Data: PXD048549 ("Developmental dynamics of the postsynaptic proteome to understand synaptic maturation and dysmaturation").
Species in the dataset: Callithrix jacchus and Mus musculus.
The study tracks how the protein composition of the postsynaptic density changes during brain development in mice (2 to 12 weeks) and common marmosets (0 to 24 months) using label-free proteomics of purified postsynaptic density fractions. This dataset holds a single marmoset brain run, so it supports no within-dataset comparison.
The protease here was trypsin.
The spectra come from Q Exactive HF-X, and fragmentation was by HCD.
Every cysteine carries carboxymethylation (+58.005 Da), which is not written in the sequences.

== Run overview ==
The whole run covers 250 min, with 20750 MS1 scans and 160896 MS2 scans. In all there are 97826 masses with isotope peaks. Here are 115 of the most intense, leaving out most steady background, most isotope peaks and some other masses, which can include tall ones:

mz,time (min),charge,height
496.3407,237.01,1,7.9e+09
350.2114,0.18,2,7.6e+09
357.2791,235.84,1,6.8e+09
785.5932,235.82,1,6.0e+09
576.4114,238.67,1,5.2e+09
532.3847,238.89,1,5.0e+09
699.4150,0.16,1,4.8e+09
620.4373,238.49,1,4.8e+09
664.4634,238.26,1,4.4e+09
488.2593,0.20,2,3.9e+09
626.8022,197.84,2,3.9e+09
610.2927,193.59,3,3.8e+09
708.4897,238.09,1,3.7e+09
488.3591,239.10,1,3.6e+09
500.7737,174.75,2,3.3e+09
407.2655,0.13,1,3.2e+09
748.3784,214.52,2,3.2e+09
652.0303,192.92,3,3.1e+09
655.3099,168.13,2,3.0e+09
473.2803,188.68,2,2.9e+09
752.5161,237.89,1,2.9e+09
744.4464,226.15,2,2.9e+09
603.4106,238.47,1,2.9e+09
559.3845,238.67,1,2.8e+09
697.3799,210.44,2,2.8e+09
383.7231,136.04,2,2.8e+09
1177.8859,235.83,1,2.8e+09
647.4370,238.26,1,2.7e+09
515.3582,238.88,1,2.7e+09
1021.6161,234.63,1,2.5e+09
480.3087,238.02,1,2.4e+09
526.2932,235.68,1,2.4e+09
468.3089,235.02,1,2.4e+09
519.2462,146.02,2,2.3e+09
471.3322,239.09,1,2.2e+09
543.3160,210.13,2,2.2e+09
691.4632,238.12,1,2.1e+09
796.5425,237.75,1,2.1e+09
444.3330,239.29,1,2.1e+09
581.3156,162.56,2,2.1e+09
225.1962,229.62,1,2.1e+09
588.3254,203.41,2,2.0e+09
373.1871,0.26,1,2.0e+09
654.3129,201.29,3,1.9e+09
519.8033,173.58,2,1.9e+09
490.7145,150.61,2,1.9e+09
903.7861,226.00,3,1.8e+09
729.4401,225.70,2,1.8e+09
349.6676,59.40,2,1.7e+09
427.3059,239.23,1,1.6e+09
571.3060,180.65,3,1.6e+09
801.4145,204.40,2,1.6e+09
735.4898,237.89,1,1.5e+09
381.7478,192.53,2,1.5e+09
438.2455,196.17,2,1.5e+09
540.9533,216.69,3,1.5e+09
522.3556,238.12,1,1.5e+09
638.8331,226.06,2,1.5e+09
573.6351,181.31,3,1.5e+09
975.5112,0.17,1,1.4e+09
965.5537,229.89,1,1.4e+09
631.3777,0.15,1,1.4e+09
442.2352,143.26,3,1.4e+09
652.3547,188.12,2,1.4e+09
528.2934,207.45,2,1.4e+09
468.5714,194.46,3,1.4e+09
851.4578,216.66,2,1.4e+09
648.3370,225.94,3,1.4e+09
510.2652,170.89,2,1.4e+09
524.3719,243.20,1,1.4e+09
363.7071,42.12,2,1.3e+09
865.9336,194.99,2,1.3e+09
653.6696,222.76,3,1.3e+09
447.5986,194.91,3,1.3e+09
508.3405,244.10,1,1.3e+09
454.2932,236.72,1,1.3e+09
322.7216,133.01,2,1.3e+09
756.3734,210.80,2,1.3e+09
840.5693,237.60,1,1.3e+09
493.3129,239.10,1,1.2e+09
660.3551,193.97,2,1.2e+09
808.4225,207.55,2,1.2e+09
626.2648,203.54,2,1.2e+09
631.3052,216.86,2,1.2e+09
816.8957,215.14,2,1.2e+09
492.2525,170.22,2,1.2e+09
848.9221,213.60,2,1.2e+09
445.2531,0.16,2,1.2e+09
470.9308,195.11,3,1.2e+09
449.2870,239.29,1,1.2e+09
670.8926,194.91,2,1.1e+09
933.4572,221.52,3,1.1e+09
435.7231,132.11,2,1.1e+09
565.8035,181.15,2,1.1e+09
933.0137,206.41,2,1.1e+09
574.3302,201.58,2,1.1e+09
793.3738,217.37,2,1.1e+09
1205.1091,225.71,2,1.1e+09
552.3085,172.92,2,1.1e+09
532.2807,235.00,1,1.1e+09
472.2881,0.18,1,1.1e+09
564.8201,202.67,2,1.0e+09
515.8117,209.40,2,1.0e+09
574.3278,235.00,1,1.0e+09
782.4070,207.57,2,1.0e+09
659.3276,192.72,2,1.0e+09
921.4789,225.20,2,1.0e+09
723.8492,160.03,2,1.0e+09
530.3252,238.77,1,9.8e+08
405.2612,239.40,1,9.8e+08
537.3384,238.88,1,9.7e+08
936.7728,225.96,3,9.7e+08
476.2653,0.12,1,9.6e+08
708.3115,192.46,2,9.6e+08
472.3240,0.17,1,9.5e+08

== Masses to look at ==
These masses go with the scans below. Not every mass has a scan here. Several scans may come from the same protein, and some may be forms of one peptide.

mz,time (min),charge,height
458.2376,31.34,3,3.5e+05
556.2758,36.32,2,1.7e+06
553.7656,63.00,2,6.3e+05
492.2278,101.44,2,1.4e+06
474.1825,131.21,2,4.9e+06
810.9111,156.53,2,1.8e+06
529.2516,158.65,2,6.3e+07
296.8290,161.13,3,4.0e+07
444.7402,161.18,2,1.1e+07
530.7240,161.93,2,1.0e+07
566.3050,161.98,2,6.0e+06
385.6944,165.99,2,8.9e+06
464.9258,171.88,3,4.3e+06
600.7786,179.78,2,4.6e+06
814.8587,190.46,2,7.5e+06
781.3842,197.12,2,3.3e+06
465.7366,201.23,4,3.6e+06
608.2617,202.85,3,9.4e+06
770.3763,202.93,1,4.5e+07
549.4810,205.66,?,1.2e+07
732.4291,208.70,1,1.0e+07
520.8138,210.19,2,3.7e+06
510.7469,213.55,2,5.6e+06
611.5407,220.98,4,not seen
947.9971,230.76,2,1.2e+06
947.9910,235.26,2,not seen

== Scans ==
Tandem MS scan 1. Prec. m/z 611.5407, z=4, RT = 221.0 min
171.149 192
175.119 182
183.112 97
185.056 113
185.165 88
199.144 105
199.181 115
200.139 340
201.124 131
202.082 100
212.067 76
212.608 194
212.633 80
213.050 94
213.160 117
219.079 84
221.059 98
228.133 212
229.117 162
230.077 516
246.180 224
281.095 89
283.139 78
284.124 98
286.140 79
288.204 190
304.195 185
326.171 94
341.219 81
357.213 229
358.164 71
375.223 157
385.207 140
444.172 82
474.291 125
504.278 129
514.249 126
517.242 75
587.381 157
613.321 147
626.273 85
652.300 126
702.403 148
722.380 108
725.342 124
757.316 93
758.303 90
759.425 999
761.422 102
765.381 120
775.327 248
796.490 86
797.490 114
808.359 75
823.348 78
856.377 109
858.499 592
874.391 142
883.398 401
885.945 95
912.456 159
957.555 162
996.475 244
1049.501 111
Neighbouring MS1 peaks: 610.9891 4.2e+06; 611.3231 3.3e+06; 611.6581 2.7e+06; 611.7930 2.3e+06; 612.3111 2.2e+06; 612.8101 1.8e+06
Fragment annotation:
175.119 → y1
652.300 → y6
765.381 → y7
912.456 → y8
1049.501 → y9
230.077 → b2
212.067 → b2-H2O
213.050 → b2-NH3
202.082 → a2
Best hit: DNVCSPGGATIHALHFLESGGFR [fairly confident]
Protein: Pyrroline-5-carboxylate reductase (PYCR2, L7N0W5)
Probable second peptide in the scan: MSINAEEVVVGDLVEVK/3 at m/z 610.99, with b2 219.079, y2 246.180, y3 375.223, y4 474.291, b5 517.242, y6 702.403, y7 759.425, b7 775.327, b8 874.391, y9 957.555

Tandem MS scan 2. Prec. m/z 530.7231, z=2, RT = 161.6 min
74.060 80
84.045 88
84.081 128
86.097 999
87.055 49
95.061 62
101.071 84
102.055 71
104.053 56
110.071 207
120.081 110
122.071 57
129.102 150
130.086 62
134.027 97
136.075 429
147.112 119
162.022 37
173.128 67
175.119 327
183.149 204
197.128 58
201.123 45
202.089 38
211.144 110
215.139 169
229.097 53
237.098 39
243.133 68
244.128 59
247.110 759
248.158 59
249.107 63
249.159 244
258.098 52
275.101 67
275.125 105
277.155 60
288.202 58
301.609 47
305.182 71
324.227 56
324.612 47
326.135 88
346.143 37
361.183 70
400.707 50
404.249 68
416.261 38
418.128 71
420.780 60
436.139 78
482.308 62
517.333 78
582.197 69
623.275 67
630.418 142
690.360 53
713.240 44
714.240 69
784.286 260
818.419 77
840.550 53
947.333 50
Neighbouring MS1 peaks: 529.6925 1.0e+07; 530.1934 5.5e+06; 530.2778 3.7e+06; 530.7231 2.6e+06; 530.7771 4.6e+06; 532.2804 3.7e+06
Fragment annotation:
175.119 → y1
361.183 → y3
623.275 → y5
784.286 → y6
277.155 → b2
249.159 → a2
86.097 → L/I immonium
120.081 → F immonium
136.075 → Y immonium
Best hit: IYCFDADR [tentative]
Protein: Receptor-type tyrosine-protein phosphatase zeta (PTPRZ1, U3EA21), if the peptide is right

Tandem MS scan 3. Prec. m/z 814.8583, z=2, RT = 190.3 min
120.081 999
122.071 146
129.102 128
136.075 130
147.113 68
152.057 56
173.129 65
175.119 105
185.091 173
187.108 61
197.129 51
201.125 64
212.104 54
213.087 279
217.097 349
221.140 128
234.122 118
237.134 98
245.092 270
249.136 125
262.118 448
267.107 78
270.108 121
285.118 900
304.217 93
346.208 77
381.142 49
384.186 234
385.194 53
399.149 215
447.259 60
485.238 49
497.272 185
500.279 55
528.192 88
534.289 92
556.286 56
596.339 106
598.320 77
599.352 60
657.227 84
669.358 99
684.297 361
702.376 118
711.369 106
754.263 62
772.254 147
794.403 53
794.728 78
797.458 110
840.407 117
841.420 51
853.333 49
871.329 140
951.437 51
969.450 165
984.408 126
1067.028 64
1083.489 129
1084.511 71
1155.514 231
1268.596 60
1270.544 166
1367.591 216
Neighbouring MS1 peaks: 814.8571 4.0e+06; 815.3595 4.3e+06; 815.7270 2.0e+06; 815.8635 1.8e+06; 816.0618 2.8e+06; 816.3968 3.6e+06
Fragment annotation:
285.118 → y2
384.186 → y3
497.272 → y4
596.339 → y5
711.369 → y6
840.407 → y7
969.450 → y8
1155.514 → y10
1270.544 → y11
1367.591 → y12
684.297 → y12^2
262.118 → b2
267.107 → y2-H2O
951.437 → y8-H2O
245.092 → b2-NH3
234.122 → a2
185.091 → int PD-CO
212.104 → int NP
213.087 → int PD
237.134 → int VH
270.108 → int PDG
399.149 → int PDGE
528.192 → int PDGEE
120.081 → F immonium
Best hit: FNPDGEEEDVIVHE [confident]
Protein: Centrosomal protein of 170 kDa (CEP170, U3EPZ5)

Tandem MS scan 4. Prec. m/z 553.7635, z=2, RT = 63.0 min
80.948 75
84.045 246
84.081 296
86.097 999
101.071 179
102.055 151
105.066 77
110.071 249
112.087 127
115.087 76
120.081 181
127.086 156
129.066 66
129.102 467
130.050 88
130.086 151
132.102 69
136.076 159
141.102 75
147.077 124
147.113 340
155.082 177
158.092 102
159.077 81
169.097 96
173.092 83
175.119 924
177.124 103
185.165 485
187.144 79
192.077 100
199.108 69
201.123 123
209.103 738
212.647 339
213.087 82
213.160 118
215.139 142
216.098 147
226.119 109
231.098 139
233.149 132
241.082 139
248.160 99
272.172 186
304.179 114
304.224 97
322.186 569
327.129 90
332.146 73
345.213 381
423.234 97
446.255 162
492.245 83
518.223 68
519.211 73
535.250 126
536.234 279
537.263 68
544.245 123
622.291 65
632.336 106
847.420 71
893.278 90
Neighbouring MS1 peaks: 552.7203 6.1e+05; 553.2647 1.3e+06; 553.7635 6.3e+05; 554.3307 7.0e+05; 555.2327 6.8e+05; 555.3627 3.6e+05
Fragment annotation:
147.113 → y1
248.160 → y2
345.213 → y3
446.255 → y4
632.336 → y5
847.420 → y7
129.102 → y1-H2O
130.086 → y1-NH3
241.082 → b2-H2O
102.055 → a1
231.098 → a2
84.045 → E-H2O immonium
84.081 → K-NH3 immonium
101.071 → Q immonium
Best hit: EESQWTPTK selected as M+1 [fairly confident]
Protein: Centrosomal protein of 170 kDa (CEP170, U3EPZ5)

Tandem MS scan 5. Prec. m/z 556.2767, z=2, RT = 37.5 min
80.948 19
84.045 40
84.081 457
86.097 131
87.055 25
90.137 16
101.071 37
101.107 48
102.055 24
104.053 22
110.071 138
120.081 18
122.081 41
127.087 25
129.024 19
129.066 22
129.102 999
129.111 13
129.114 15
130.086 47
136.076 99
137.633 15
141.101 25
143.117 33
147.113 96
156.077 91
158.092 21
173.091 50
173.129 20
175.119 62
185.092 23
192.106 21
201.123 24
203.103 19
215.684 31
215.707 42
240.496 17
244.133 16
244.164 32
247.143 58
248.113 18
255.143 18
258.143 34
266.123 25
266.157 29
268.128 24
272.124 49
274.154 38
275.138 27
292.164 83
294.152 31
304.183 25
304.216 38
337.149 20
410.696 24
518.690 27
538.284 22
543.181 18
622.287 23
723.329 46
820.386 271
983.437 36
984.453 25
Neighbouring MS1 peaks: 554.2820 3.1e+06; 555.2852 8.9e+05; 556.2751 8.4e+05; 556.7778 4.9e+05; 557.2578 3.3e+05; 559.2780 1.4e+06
Fragment annotation:
147.113 → y1
622.287 → y5
723.329 → y6
820.386 → y7
410.696 → y7^2
983.437 → y8
292.164 → b2
129.102 → y1-H2O
130.086 → y1-NH3
274.154 → b2-H2O
275.138 → b2-NH3
101.107 → a1
84.081 → K-NH3 immonium
86.097 → L/I immonium
87.055 → N immonium
136.076 → Y immonium
Best hit: KYPTCNSLK [fairly confident]
Protein: Receptor-type tyrosine-protein phosphatase zeta (PTPRZ1, U3EA21)

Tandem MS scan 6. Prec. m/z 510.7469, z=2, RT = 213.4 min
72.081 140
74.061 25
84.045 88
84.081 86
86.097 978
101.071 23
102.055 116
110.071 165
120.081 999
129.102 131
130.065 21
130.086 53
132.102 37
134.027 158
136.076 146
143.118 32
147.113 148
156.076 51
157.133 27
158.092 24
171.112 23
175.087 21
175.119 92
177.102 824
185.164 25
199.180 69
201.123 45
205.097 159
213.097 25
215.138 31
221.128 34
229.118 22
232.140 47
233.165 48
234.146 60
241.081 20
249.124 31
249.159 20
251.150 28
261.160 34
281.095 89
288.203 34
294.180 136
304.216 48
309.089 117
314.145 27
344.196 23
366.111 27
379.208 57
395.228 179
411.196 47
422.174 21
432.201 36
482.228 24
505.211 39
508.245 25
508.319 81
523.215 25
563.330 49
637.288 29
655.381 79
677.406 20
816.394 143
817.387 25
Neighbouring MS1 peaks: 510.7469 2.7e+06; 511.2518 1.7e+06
Fragment annotation:
147.113 → y1
294.180 → y2
395.228 → y3
655.381 → y5
816.394 → y6
205.097 → b2
366.111 → b3
129.102 → y1-H2O
130.086 → y1-NH3
177.102 → a2
215.138 → int IT
221.128 → int TF-CO
233.165 → int FI-CO
249.124 → int TF
261.160 → int FI
281.095 → int FC-CO
309.089 → int FC
422.174 → int CFI
74.061 → T immonium
84.081 → K-NH3 immonium
86.097 → L/I immonium
120.081 → F immonium
Best hit: GFCFITFK [confident]
Protein: Heterogeneous nuclear ribonucleoprotein D0 (Hnrnpd, Q60668, Mus musculus)

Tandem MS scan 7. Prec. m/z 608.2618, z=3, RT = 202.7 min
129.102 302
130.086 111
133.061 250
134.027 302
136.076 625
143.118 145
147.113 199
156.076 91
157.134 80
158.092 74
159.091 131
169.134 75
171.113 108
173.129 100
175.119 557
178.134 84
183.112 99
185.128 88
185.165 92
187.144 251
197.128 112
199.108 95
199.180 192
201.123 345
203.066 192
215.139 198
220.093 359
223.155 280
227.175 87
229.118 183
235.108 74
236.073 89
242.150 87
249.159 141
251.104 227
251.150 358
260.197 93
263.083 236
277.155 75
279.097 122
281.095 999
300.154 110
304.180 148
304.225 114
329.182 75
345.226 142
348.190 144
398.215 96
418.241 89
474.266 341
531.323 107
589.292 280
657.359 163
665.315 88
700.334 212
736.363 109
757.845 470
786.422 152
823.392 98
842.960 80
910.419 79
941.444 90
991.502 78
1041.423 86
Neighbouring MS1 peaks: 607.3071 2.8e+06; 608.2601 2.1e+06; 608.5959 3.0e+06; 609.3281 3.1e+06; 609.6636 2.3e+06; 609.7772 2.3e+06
Fragment annotation:
175.119 → y1
345.226 → y3
474.266 → y4
589.292 → y5
736.363 → y6
823.392 → y7
910.419 → y8
700.334 → y12^2
757.845 → y13^2
158.092 → y1-NH3
134.027 → a1
281.095 → a2
300.154 → int EAV
Best hit: CFDADRFSSFDEAVR [confident]
Protein: Receptor-type tyrosine-protein phosphatase zeta (PTPRZ1, U3EA21)

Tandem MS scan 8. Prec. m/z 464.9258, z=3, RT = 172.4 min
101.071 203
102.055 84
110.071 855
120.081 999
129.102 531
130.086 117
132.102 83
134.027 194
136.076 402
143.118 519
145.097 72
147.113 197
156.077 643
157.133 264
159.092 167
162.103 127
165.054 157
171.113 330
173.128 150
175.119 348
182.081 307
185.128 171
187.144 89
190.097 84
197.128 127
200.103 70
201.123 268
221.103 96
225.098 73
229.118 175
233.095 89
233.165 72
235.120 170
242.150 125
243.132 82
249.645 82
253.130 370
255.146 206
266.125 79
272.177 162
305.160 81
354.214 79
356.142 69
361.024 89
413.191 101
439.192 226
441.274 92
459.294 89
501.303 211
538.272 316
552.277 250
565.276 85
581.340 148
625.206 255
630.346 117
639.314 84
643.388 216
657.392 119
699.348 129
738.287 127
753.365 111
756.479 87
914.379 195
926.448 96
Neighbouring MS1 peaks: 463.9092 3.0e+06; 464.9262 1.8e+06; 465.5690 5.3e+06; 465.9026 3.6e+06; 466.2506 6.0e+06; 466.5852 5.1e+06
Fragment annotation:
156.077 → y1
253.130 → y2
581.340 → y5
225.098 → b2
439.192 → b4
552.277 → b5
699.348 → b6
235.120 → y2-H2O
110.071 → H immonium
120.081 → F immonium
Best hit: HSDVLFLTVKPH [confident]
Protein: Pyrroline-5-carboxylate reductase (PYCR2, L7N0W5)

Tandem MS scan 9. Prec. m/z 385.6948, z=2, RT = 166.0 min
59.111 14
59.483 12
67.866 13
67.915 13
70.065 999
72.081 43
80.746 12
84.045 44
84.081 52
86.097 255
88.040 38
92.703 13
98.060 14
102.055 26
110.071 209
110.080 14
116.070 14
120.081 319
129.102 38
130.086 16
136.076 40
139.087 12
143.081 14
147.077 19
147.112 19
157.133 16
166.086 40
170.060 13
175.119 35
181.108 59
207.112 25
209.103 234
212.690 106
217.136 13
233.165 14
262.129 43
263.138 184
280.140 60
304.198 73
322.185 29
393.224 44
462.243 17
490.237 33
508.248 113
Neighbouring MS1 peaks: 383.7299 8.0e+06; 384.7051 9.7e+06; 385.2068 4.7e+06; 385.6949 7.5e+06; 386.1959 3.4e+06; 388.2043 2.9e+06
Fragment annotation:
166.086 → y1
263.138 → y2
209.103 → b2
280.140 → b3
393.224 → b4
508.248 → b5
262.129 → b3-H2O
490.237 → b5-H2O
181.108 → a2
143.081 → int AA
70.065 → P immonium
86.097 → L/I immonium
88.040 → D immonium
110.071 → H immonium
120.081 → F immonium
Best hit: HAALDPF [fairly confident]
Protein: Receptor-type tyrosine-protein phosphatase zeta (PTPRZ1, U3EA21)

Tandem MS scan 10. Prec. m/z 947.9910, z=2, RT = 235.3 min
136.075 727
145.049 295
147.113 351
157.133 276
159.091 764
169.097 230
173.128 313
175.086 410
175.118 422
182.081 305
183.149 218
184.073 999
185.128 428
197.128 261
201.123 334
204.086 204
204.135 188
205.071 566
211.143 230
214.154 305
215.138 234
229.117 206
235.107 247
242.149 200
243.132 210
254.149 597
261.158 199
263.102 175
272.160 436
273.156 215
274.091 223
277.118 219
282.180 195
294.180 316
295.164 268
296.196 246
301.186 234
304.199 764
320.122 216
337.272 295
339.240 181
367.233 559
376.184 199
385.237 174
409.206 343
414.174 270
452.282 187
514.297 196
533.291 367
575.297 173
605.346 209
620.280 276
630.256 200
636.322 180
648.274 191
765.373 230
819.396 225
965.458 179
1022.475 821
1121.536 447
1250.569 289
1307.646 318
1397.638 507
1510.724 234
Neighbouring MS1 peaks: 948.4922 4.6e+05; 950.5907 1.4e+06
Fragment annotation:
147.113 → y1
294.180 → y2
409.206 → y3
636.322 → y5
765.373 → y6
965.458 → y8
1022.475 → y9
1121.536 → y10
1250.569 → y11
1397.638 → y12
1510.724 → y13
185.128 → b2
272.160 → b3
385.237 → b4
254.149 → b3-H2O
367.233 → b4-H2O
157.133 → a2
376.184 → int FEV
Best hit: ALSILFEVGAEENLDFK [confident]
Protein: Receptor-type tyrosine-protein phosphatase zeta (PTPRZ1, U3EA21)

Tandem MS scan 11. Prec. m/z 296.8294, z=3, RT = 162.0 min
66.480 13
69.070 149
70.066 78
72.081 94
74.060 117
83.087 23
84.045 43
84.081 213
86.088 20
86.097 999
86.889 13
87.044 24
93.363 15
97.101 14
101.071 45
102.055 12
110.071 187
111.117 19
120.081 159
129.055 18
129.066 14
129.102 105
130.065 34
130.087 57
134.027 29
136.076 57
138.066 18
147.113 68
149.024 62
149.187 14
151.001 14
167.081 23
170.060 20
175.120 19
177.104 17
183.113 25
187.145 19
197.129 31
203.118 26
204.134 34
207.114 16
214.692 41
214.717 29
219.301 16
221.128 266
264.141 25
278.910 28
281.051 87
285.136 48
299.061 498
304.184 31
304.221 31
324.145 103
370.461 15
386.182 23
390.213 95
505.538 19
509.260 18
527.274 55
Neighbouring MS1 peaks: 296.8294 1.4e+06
Fragment annotation:
147.113 → y1
74.060 → y1^2
204.134 → y2
390.213 → y3
527.274 → y4
264.141 → y4^2
129.102 → y1-H2O
130.087 → y1-NH3
509.260 → y4-H2O
197.129 → b2-H2O
187.145 → a2
285.136 → int FH
324.145 → int HW
386.182 → int TFH
84.081 → K-NH3 immonium
86.097 → L/I immonium
110.071 → H immonium
120.081 → F immonium
Best hit: ITFHWGK [fairly confident]
Protein: Receptor-type tyrosine-protein phosphatase zeta (PTPRZ1, U3EA21)

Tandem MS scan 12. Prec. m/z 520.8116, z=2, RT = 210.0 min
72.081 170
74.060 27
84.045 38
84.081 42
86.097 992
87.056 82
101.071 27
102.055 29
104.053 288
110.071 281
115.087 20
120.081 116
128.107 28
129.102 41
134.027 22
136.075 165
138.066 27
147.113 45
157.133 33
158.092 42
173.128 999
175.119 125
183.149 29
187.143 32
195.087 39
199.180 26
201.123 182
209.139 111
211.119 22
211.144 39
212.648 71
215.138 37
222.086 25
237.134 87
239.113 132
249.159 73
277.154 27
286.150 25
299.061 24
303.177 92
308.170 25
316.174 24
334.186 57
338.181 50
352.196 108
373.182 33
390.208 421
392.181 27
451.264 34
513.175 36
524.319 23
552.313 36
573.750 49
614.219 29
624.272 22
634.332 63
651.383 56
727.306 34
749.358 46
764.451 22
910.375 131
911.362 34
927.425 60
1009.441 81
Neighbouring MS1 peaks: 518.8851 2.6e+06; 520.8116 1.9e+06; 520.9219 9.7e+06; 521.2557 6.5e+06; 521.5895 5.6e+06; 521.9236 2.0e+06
Fragment annotation:
147.113 → y1
239.113 → b2
338.181 → b3
451.264 → b4
651.383 → b6
129.102 → y1-H2O
237.134 → y4-NH3^2
211.119 → a2
72.081 → V immonium
74.060 → T immonium
84.045 → E-H2O immonium
84.081 → K-NH3 immonium
86.097 → L/I immonium
102.055 → E immonium
110.071 → H immonium
Best hit: HTVLVTELK selected as M+1 [tentative]
Protein: Janus kinase and microtubule interacting protein 2 (JAKMIP2, U3CMM4), if the peptide is right

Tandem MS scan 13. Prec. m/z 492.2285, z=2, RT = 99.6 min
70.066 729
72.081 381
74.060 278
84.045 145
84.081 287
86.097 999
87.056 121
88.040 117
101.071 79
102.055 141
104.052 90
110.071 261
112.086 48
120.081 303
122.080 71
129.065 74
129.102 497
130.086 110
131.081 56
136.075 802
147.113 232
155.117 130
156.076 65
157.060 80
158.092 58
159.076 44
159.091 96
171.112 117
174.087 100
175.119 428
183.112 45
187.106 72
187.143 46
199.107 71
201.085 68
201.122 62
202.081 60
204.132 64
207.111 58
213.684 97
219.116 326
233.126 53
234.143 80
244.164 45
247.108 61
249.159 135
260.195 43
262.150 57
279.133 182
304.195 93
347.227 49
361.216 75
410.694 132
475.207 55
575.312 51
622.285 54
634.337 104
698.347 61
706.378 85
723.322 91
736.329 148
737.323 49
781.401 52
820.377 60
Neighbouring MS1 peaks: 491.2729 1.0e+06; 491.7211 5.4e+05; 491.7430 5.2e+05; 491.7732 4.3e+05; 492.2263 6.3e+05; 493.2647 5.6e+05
Compared with scan 5, this peptide measures about 128.10 Da lighter. Recurring here: scan 5's y1, y5, y6, y7 and y7^2.
Fragment annotation:
147.113 → y1
260.195 → y2
347.227 → y3
622.285 → y5
723.322 → y6
820.377 → y7
410.694 → y7^2
129.102 → y1-H2O
130.086 → y1-NH3
233.126 → a2
70.066 → P immonium
74.060 → T immonium
84.081 → K-NH3 immonium
86.097 → L/I immonium
87.056 → N immonium
136.075 → Y immonium
Best hit: YPTCNSLK [confident]
Protein: Receptor-type tyrosine-protein phosphatase zeta (PTPRZ1, U3EA21)

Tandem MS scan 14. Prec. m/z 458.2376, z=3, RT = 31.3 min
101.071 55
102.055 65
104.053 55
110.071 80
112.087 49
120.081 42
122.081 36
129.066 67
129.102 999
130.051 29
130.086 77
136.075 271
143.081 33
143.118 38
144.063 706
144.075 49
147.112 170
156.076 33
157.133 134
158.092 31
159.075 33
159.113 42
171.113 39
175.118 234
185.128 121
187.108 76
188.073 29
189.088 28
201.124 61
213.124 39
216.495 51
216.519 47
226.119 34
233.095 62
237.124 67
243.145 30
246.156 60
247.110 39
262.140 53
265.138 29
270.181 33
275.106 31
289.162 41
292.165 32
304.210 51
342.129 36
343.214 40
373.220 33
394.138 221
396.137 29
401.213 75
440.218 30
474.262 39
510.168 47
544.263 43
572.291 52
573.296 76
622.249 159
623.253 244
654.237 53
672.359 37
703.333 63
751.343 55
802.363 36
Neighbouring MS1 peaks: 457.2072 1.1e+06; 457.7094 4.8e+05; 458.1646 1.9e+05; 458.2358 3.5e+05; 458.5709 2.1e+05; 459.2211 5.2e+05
Fragment annotation: none
Best hit: no peptide assigned

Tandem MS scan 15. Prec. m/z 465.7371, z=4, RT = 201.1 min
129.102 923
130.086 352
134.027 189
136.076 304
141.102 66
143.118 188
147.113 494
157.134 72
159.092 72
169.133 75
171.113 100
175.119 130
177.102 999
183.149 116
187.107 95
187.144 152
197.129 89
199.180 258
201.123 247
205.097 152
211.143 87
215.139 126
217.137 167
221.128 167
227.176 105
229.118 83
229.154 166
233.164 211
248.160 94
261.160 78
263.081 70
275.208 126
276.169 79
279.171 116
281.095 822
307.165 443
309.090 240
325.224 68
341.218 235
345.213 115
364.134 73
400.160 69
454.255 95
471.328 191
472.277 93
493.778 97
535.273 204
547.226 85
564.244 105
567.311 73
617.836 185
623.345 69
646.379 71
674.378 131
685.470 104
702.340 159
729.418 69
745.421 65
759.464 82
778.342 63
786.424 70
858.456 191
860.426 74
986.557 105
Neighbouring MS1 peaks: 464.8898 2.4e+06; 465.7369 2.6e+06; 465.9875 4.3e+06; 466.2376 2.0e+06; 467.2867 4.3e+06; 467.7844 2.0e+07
Fragment annotation:
147.113 → y1
275.208 → y2
471.328 → y4
729.418 → y6
858.456 → y7
986.557 → y8
493.778 → y8^2
567.311 → y9^2
617.836 → y10^2
674.378 → y11^2
205.097 → b2
129.102 → y1-H2O
130.086 → y1-NH3
177.102 → a2
325.224 → int PVK
Best hit: GFCFITFKEEEPVKK [confident]
Protein: Heterogeneous nuclear ribonucleoprotein D0 (Hnrnpd, Q60668, Mus musculus)

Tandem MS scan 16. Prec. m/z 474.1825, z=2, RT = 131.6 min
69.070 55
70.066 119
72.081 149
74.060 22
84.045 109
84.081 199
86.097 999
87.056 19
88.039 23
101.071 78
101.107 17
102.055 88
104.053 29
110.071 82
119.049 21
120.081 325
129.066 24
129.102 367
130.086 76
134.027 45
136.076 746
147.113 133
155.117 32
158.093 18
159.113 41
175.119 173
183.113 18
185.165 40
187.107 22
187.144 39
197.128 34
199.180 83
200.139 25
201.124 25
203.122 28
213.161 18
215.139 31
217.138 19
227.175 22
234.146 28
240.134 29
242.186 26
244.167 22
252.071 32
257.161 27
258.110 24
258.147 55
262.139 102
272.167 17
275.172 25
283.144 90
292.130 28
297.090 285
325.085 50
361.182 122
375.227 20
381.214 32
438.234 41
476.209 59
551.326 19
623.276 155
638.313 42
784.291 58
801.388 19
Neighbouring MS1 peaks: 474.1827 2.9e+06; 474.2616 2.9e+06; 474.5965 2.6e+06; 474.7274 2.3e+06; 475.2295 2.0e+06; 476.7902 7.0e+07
Fragment annotation:
175.119 → y1
361.182 → y3
476.209 → y4
623.276 → y5
784.291 → y6
325.085 → b2
158.093 → y1-NH3
297.090 → a2
88.039 → D immonium
120.081 → F immonium
136.076 → Y immonium
Best hit: YCFDADR [fairly confident]
Protein: Receptor-type tyrosine-protein phosphatase zeta (PTPRZ1, U3EA21)

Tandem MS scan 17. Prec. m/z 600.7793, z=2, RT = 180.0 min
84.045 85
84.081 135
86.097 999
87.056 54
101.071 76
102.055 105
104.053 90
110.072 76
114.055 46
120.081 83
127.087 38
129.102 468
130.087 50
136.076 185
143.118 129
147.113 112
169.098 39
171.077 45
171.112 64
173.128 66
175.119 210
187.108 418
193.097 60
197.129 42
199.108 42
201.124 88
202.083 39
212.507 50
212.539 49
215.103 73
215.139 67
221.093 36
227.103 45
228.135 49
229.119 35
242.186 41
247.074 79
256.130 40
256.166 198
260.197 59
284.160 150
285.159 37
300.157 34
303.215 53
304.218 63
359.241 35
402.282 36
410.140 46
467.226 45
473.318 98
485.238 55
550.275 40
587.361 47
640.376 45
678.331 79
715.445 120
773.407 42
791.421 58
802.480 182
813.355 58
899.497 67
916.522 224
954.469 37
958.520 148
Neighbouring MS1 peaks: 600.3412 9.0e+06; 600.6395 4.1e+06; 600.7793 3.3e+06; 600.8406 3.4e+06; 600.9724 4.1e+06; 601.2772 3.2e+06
Fragment annotation:
175.119 → y1
550.275 → y4
678.331 → y5
791.421 → y6
954.469 → y7
247.074 → b2
410.140 → b3
84.045 → Q-NH3 immonium
86.097 → L/I immonium
87.056 → N immonium
101.071 → Q immonium
104.053 → M immonium
120.081 → F immonium
136.076 → Y immonium
Best hit: MDYLQNNFR [leaning]
Protein: Receptor-type tyrosine-protein phosphatase zeta (PTPRZ1, U3EA21), if the peptide is right

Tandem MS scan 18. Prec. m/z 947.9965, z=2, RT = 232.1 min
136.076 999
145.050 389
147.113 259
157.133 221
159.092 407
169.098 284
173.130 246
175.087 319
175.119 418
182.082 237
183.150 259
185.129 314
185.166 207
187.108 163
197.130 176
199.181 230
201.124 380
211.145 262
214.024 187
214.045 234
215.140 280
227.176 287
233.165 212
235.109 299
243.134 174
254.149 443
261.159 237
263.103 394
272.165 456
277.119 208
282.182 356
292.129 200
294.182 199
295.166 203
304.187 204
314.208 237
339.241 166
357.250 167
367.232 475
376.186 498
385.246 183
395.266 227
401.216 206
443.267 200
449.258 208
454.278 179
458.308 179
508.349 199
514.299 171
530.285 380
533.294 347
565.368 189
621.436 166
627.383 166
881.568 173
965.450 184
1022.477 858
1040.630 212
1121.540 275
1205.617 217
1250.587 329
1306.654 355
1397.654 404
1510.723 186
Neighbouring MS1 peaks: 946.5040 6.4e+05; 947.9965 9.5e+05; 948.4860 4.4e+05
Same precursor as scan 10, but 3 min earlier. The peaks in common include that scan's y1, y2, y8, y9, y10, y11, y12 and y13.
Fragment annotation:
147.113 → y1
294.182 → y2
965.450 → y8
1022.477 → y9
1121.540 → y10
1250.587 → y11
1397.654 → y12
1510.723 → y13
185.129 → b2
272.165 → b3
385.246 → b4
254.149 → b3-H2O
367.232 → b4-H2O
627.383 → b6-H2O
157.133 → a2
357.250 → a4
314.208 → int LSI
376.186 → int FEV
Best hit: ALSILFEVGAEENLDFK [confident]
Protein: Receptor-type tyrosine-protein phosphatase zeta (PTPRZ1, U3EA21)

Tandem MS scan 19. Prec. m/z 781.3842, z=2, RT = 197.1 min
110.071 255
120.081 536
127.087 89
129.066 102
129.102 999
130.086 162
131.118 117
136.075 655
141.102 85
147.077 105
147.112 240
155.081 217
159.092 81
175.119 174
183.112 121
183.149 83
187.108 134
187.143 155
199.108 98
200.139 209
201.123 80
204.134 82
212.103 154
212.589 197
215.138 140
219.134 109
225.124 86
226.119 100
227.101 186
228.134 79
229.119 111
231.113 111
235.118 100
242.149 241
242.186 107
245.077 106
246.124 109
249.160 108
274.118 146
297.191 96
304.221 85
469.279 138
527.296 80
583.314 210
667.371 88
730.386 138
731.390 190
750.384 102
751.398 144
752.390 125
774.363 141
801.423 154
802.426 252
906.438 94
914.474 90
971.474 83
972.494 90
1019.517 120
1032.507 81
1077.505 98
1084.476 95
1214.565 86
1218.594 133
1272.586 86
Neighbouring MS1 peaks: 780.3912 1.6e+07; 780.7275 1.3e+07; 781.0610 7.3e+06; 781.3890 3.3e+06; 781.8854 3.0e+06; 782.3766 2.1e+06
Fragment annotation:
147.112 → y1
906.438 → y8
1019.517 → y9
228.134 → b2
129.102 → y1-H2O
130.086 → y1-NH3
1084.476 → b10-NH3
200.139 → a2
Best hit: QVDEALSNMIQADK [fairly confident]
Protein: Janus kinase and microtubule interacting protein 2 (JAKMIP2, U3CMM4)

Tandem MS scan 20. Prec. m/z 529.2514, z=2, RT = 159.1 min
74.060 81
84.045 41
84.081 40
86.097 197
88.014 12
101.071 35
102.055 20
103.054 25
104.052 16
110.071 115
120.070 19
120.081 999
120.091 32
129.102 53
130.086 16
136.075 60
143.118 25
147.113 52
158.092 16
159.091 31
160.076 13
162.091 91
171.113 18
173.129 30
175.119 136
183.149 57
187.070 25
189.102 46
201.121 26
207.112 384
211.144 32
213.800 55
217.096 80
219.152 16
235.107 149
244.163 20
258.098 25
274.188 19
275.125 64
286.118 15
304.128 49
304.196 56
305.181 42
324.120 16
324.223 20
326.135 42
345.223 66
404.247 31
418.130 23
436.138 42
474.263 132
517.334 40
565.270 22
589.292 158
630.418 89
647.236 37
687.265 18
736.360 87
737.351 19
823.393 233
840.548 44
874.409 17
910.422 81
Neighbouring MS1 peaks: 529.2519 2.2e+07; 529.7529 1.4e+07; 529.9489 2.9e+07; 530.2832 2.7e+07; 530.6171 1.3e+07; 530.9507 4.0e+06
Compared with scan 7, the neutral mass is about 765.28 Da lighter. The peaks in common include that scan's y1, y3, y4, y5, y6, y7 and y8.
Fragment annotation:
175.119 → y1
274.188 → y2
345.223 → y3
474.263 → y4
589.292 → y5
736.360 → y6
823.393 → y7
910.422 → y8
235.107 → b2
158.092 → y1-NH3
217.096 → b2-H2O
304.128 → b3-H2O
207.112 → a2
143.118 → int AV-CO
171.113 → int AV
84.045 → E-H2O immonium
102.055 → E immonium
120.081 → F immonium
Best hit: FSSFDEAVR [confident]
Protein: Receptor-type tyrosine-protein phosphatase zeta (PTPRZ1, U3EA21)

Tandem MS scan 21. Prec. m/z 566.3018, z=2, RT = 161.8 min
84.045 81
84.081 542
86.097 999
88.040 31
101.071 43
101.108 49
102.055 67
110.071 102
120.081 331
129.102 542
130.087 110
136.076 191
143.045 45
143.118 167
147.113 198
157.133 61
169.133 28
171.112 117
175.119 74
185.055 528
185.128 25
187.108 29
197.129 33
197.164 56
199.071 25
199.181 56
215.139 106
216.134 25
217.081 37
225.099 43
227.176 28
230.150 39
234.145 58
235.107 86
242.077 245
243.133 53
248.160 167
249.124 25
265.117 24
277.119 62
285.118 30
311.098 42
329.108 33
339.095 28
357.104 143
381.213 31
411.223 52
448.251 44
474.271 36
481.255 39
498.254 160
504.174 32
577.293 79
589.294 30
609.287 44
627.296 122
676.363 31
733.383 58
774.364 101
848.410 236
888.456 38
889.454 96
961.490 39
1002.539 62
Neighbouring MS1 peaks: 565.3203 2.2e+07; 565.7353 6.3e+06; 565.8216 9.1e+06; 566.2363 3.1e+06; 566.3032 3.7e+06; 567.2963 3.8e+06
Fragment annotation:
175.119 → y1
448.251 → y4
577.293 → y5
676.363 → y6
733.383 → y7
848.410 → y8
961.490 → y9
481.255 → y9^2
171.112 → b2
381.213 → b4-H2O
143.118 → a2
84.045 → E-H2O immonium
86.097 → L/I immonium
88.040 → D immonium
102.055 → E immonium
Best hit: GIIDGVESVSR [confident]
Protein: Receptor-type tyrosine-protein phosphatase zeta (PTPRZ1, U3EA21)

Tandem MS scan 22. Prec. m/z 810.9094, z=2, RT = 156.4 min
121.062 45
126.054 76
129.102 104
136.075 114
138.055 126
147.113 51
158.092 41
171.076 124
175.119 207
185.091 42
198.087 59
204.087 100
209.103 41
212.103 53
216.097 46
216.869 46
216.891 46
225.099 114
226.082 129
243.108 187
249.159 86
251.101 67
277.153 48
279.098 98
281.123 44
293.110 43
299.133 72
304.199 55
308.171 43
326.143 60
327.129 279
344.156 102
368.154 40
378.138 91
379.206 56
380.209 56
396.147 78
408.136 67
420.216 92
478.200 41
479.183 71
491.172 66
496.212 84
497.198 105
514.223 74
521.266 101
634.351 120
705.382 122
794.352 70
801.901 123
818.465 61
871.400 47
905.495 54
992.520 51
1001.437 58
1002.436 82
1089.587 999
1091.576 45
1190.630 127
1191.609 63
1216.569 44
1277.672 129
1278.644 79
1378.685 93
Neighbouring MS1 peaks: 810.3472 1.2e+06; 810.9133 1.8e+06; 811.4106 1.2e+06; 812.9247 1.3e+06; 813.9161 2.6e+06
Fragment annotation:
175.119 → y1
420.216 → y4
521.266 → y5
634.351 → y6
705.382 → y7
818.465 → y8
905.495 → y9
992.520 → y10
1089.587 → y11
1190.630 → y12
1277.672 → y13
243.108 → b2
344.156 → b3
158.092 → y1-NH3
225.099 → b2-H2O
226.082 → b2-NH3
326.143 → b3-H2O
327.129 → b3-NH3
514.223 → b5-H2O
801.901 → precursor-H2O^2
185.091 → int PS
198.087 → int NT-H2O
216.097 → int NT
Best hit: QNTSTPSSLALTSASR [confident]
Protein: Centrosomal protein of 170 kDa (CEP170, U3EPZ5)

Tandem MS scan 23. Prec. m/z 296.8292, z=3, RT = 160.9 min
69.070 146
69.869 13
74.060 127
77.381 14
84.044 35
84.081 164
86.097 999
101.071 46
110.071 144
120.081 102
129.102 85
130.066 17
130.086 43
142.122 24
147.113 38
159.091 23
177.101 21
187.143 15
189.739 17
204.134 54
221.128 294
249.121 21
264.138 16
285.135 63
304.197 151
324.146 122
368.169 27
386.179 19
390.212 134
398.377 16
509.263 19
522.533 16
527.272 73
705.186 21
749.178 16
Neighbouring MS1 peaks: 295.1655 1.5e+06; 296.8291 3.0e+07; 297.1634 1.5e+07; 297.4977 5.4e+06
The same precursor as scan 11. The peaks in common include that scan's y1, y1^2, y2, y3, y4 and y4^2.
Fragment annotation:
147.113 → y1
74.060 → y1^2
204.134 → y2
390.212 → y3
527.272 → y4
264.138 → y4^2
129.102 → y1-H2O
130.086 → y1-NH3
509.263 → y4-H2O
187.143 → a2
221.128 → int TF-CO
249.121 → int TF
285.135 → int FH
324.146 → int HW
368.169 → int TFH-H2O
386.179 → int TFH
84.081 → K-NH3 immonium
86.097 → L/I immonium
110.071 → H immonium
120.081 → F immonium
159.091 → W immonium
Best hit: ITFHWGK [confident]
Protein: Receptor-type tyrosine-protein phosphatase zeta (PTPRZ1, U3EA21)

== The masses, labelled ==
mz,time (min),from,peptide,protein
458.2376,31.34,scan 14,unlabelled,-
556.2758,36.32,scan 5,KYPTCNSLK,PTPRZ1
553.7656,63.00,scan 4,EESQWTPTK selected as M+1,CEP170
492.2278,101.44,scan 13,YPTCNSLK,PTPRZ1
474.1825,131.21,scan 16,YCFDADR,PTPRZ1
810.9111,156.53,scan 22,QNTSTPSSLALTSASR,CEP170
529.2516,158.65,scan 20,FSSFDEAVR,PTPRZ1
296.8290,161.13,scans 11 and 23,ITFHWGK,PTPRZ1
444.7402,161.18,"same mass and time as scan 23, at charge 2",ITFHWGK,PTPRZ1
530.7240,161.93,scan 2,IYCFDADR (only a guess),"PTPRZ1, if the peptide is right"
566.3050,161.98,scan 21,GIIDGVESVSR,PTPRZ1
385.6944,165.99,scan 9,HAALDPF,PTPRZ1
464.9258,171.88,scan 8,HSDVLFLTVKPH,PYCR2
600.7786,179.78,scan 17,MDYLQNNFR (uncertain),"PTPRZ1, if the peptide is right"
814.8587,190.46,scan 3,FNPDGEEEDVIVHE,CEP170
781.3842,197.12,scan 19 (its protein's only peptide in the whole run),QVDEALSNMIQADK,JAKMIP2 (rests on one peptide)
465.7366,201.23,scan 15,GFCFITFKEEEPVKK,Hnrnpd
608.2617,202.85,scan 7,CFDADRFSSFDEAVR,PTPRZ1
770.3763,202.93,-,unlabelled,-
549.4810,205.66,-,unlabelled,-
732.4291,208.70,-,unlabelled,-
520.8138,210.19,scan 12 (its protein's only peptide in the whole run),HTVLVTELK selected as M+1 (only a guess),"JAKMIP2, if the peptide is right (rests on one peptide)"
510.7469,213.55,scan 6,GFCFITFK,Hnrnpd
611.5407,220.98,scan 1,DNVCSPGGATIHALHFLESGGFR,PYCR2
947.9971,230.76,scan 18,ALSILFEVGAEENLDFK,PTPRZ1
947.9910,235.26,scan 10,ALSILFEVGAEENLDFK,PTPRZ1

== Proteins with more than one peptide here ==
- Scans 1 and 8: 2 peptides of Pyrroline-5-carboxylate reductase (PYCR2, L7N0W5). These scans cover residues 62-73 and 229-251 of its 320 residues.
- Scans 3, 4 and 22: 3 peptides of Centrosomal protein of 170 kDa (CEP170, U3EPZ5). These scans cover residues 755-763, 859-874 and 1581-1594 of its 1594 residues.
- Scans 5, 7, 9, 10, 11, 13, 16, 18, 20, 21 and 23: 9 peptides of Receptor-type tyrosine-protein phosphatase zeta (PTPRZ1, U3EA21). These scans cover residues 52-60, 126-132, 156-171, 178-205 and 209-215 of its 2328 residues. Scans 2 and 17 may belong here too.
- Scans 6 and 15: 2 peptides of Heterogeneous nuclear ribonucleoprotein D0 (Hnrnpd, Q60668, Mus musculus). These scans cover residues 224-238 of its 355 residues.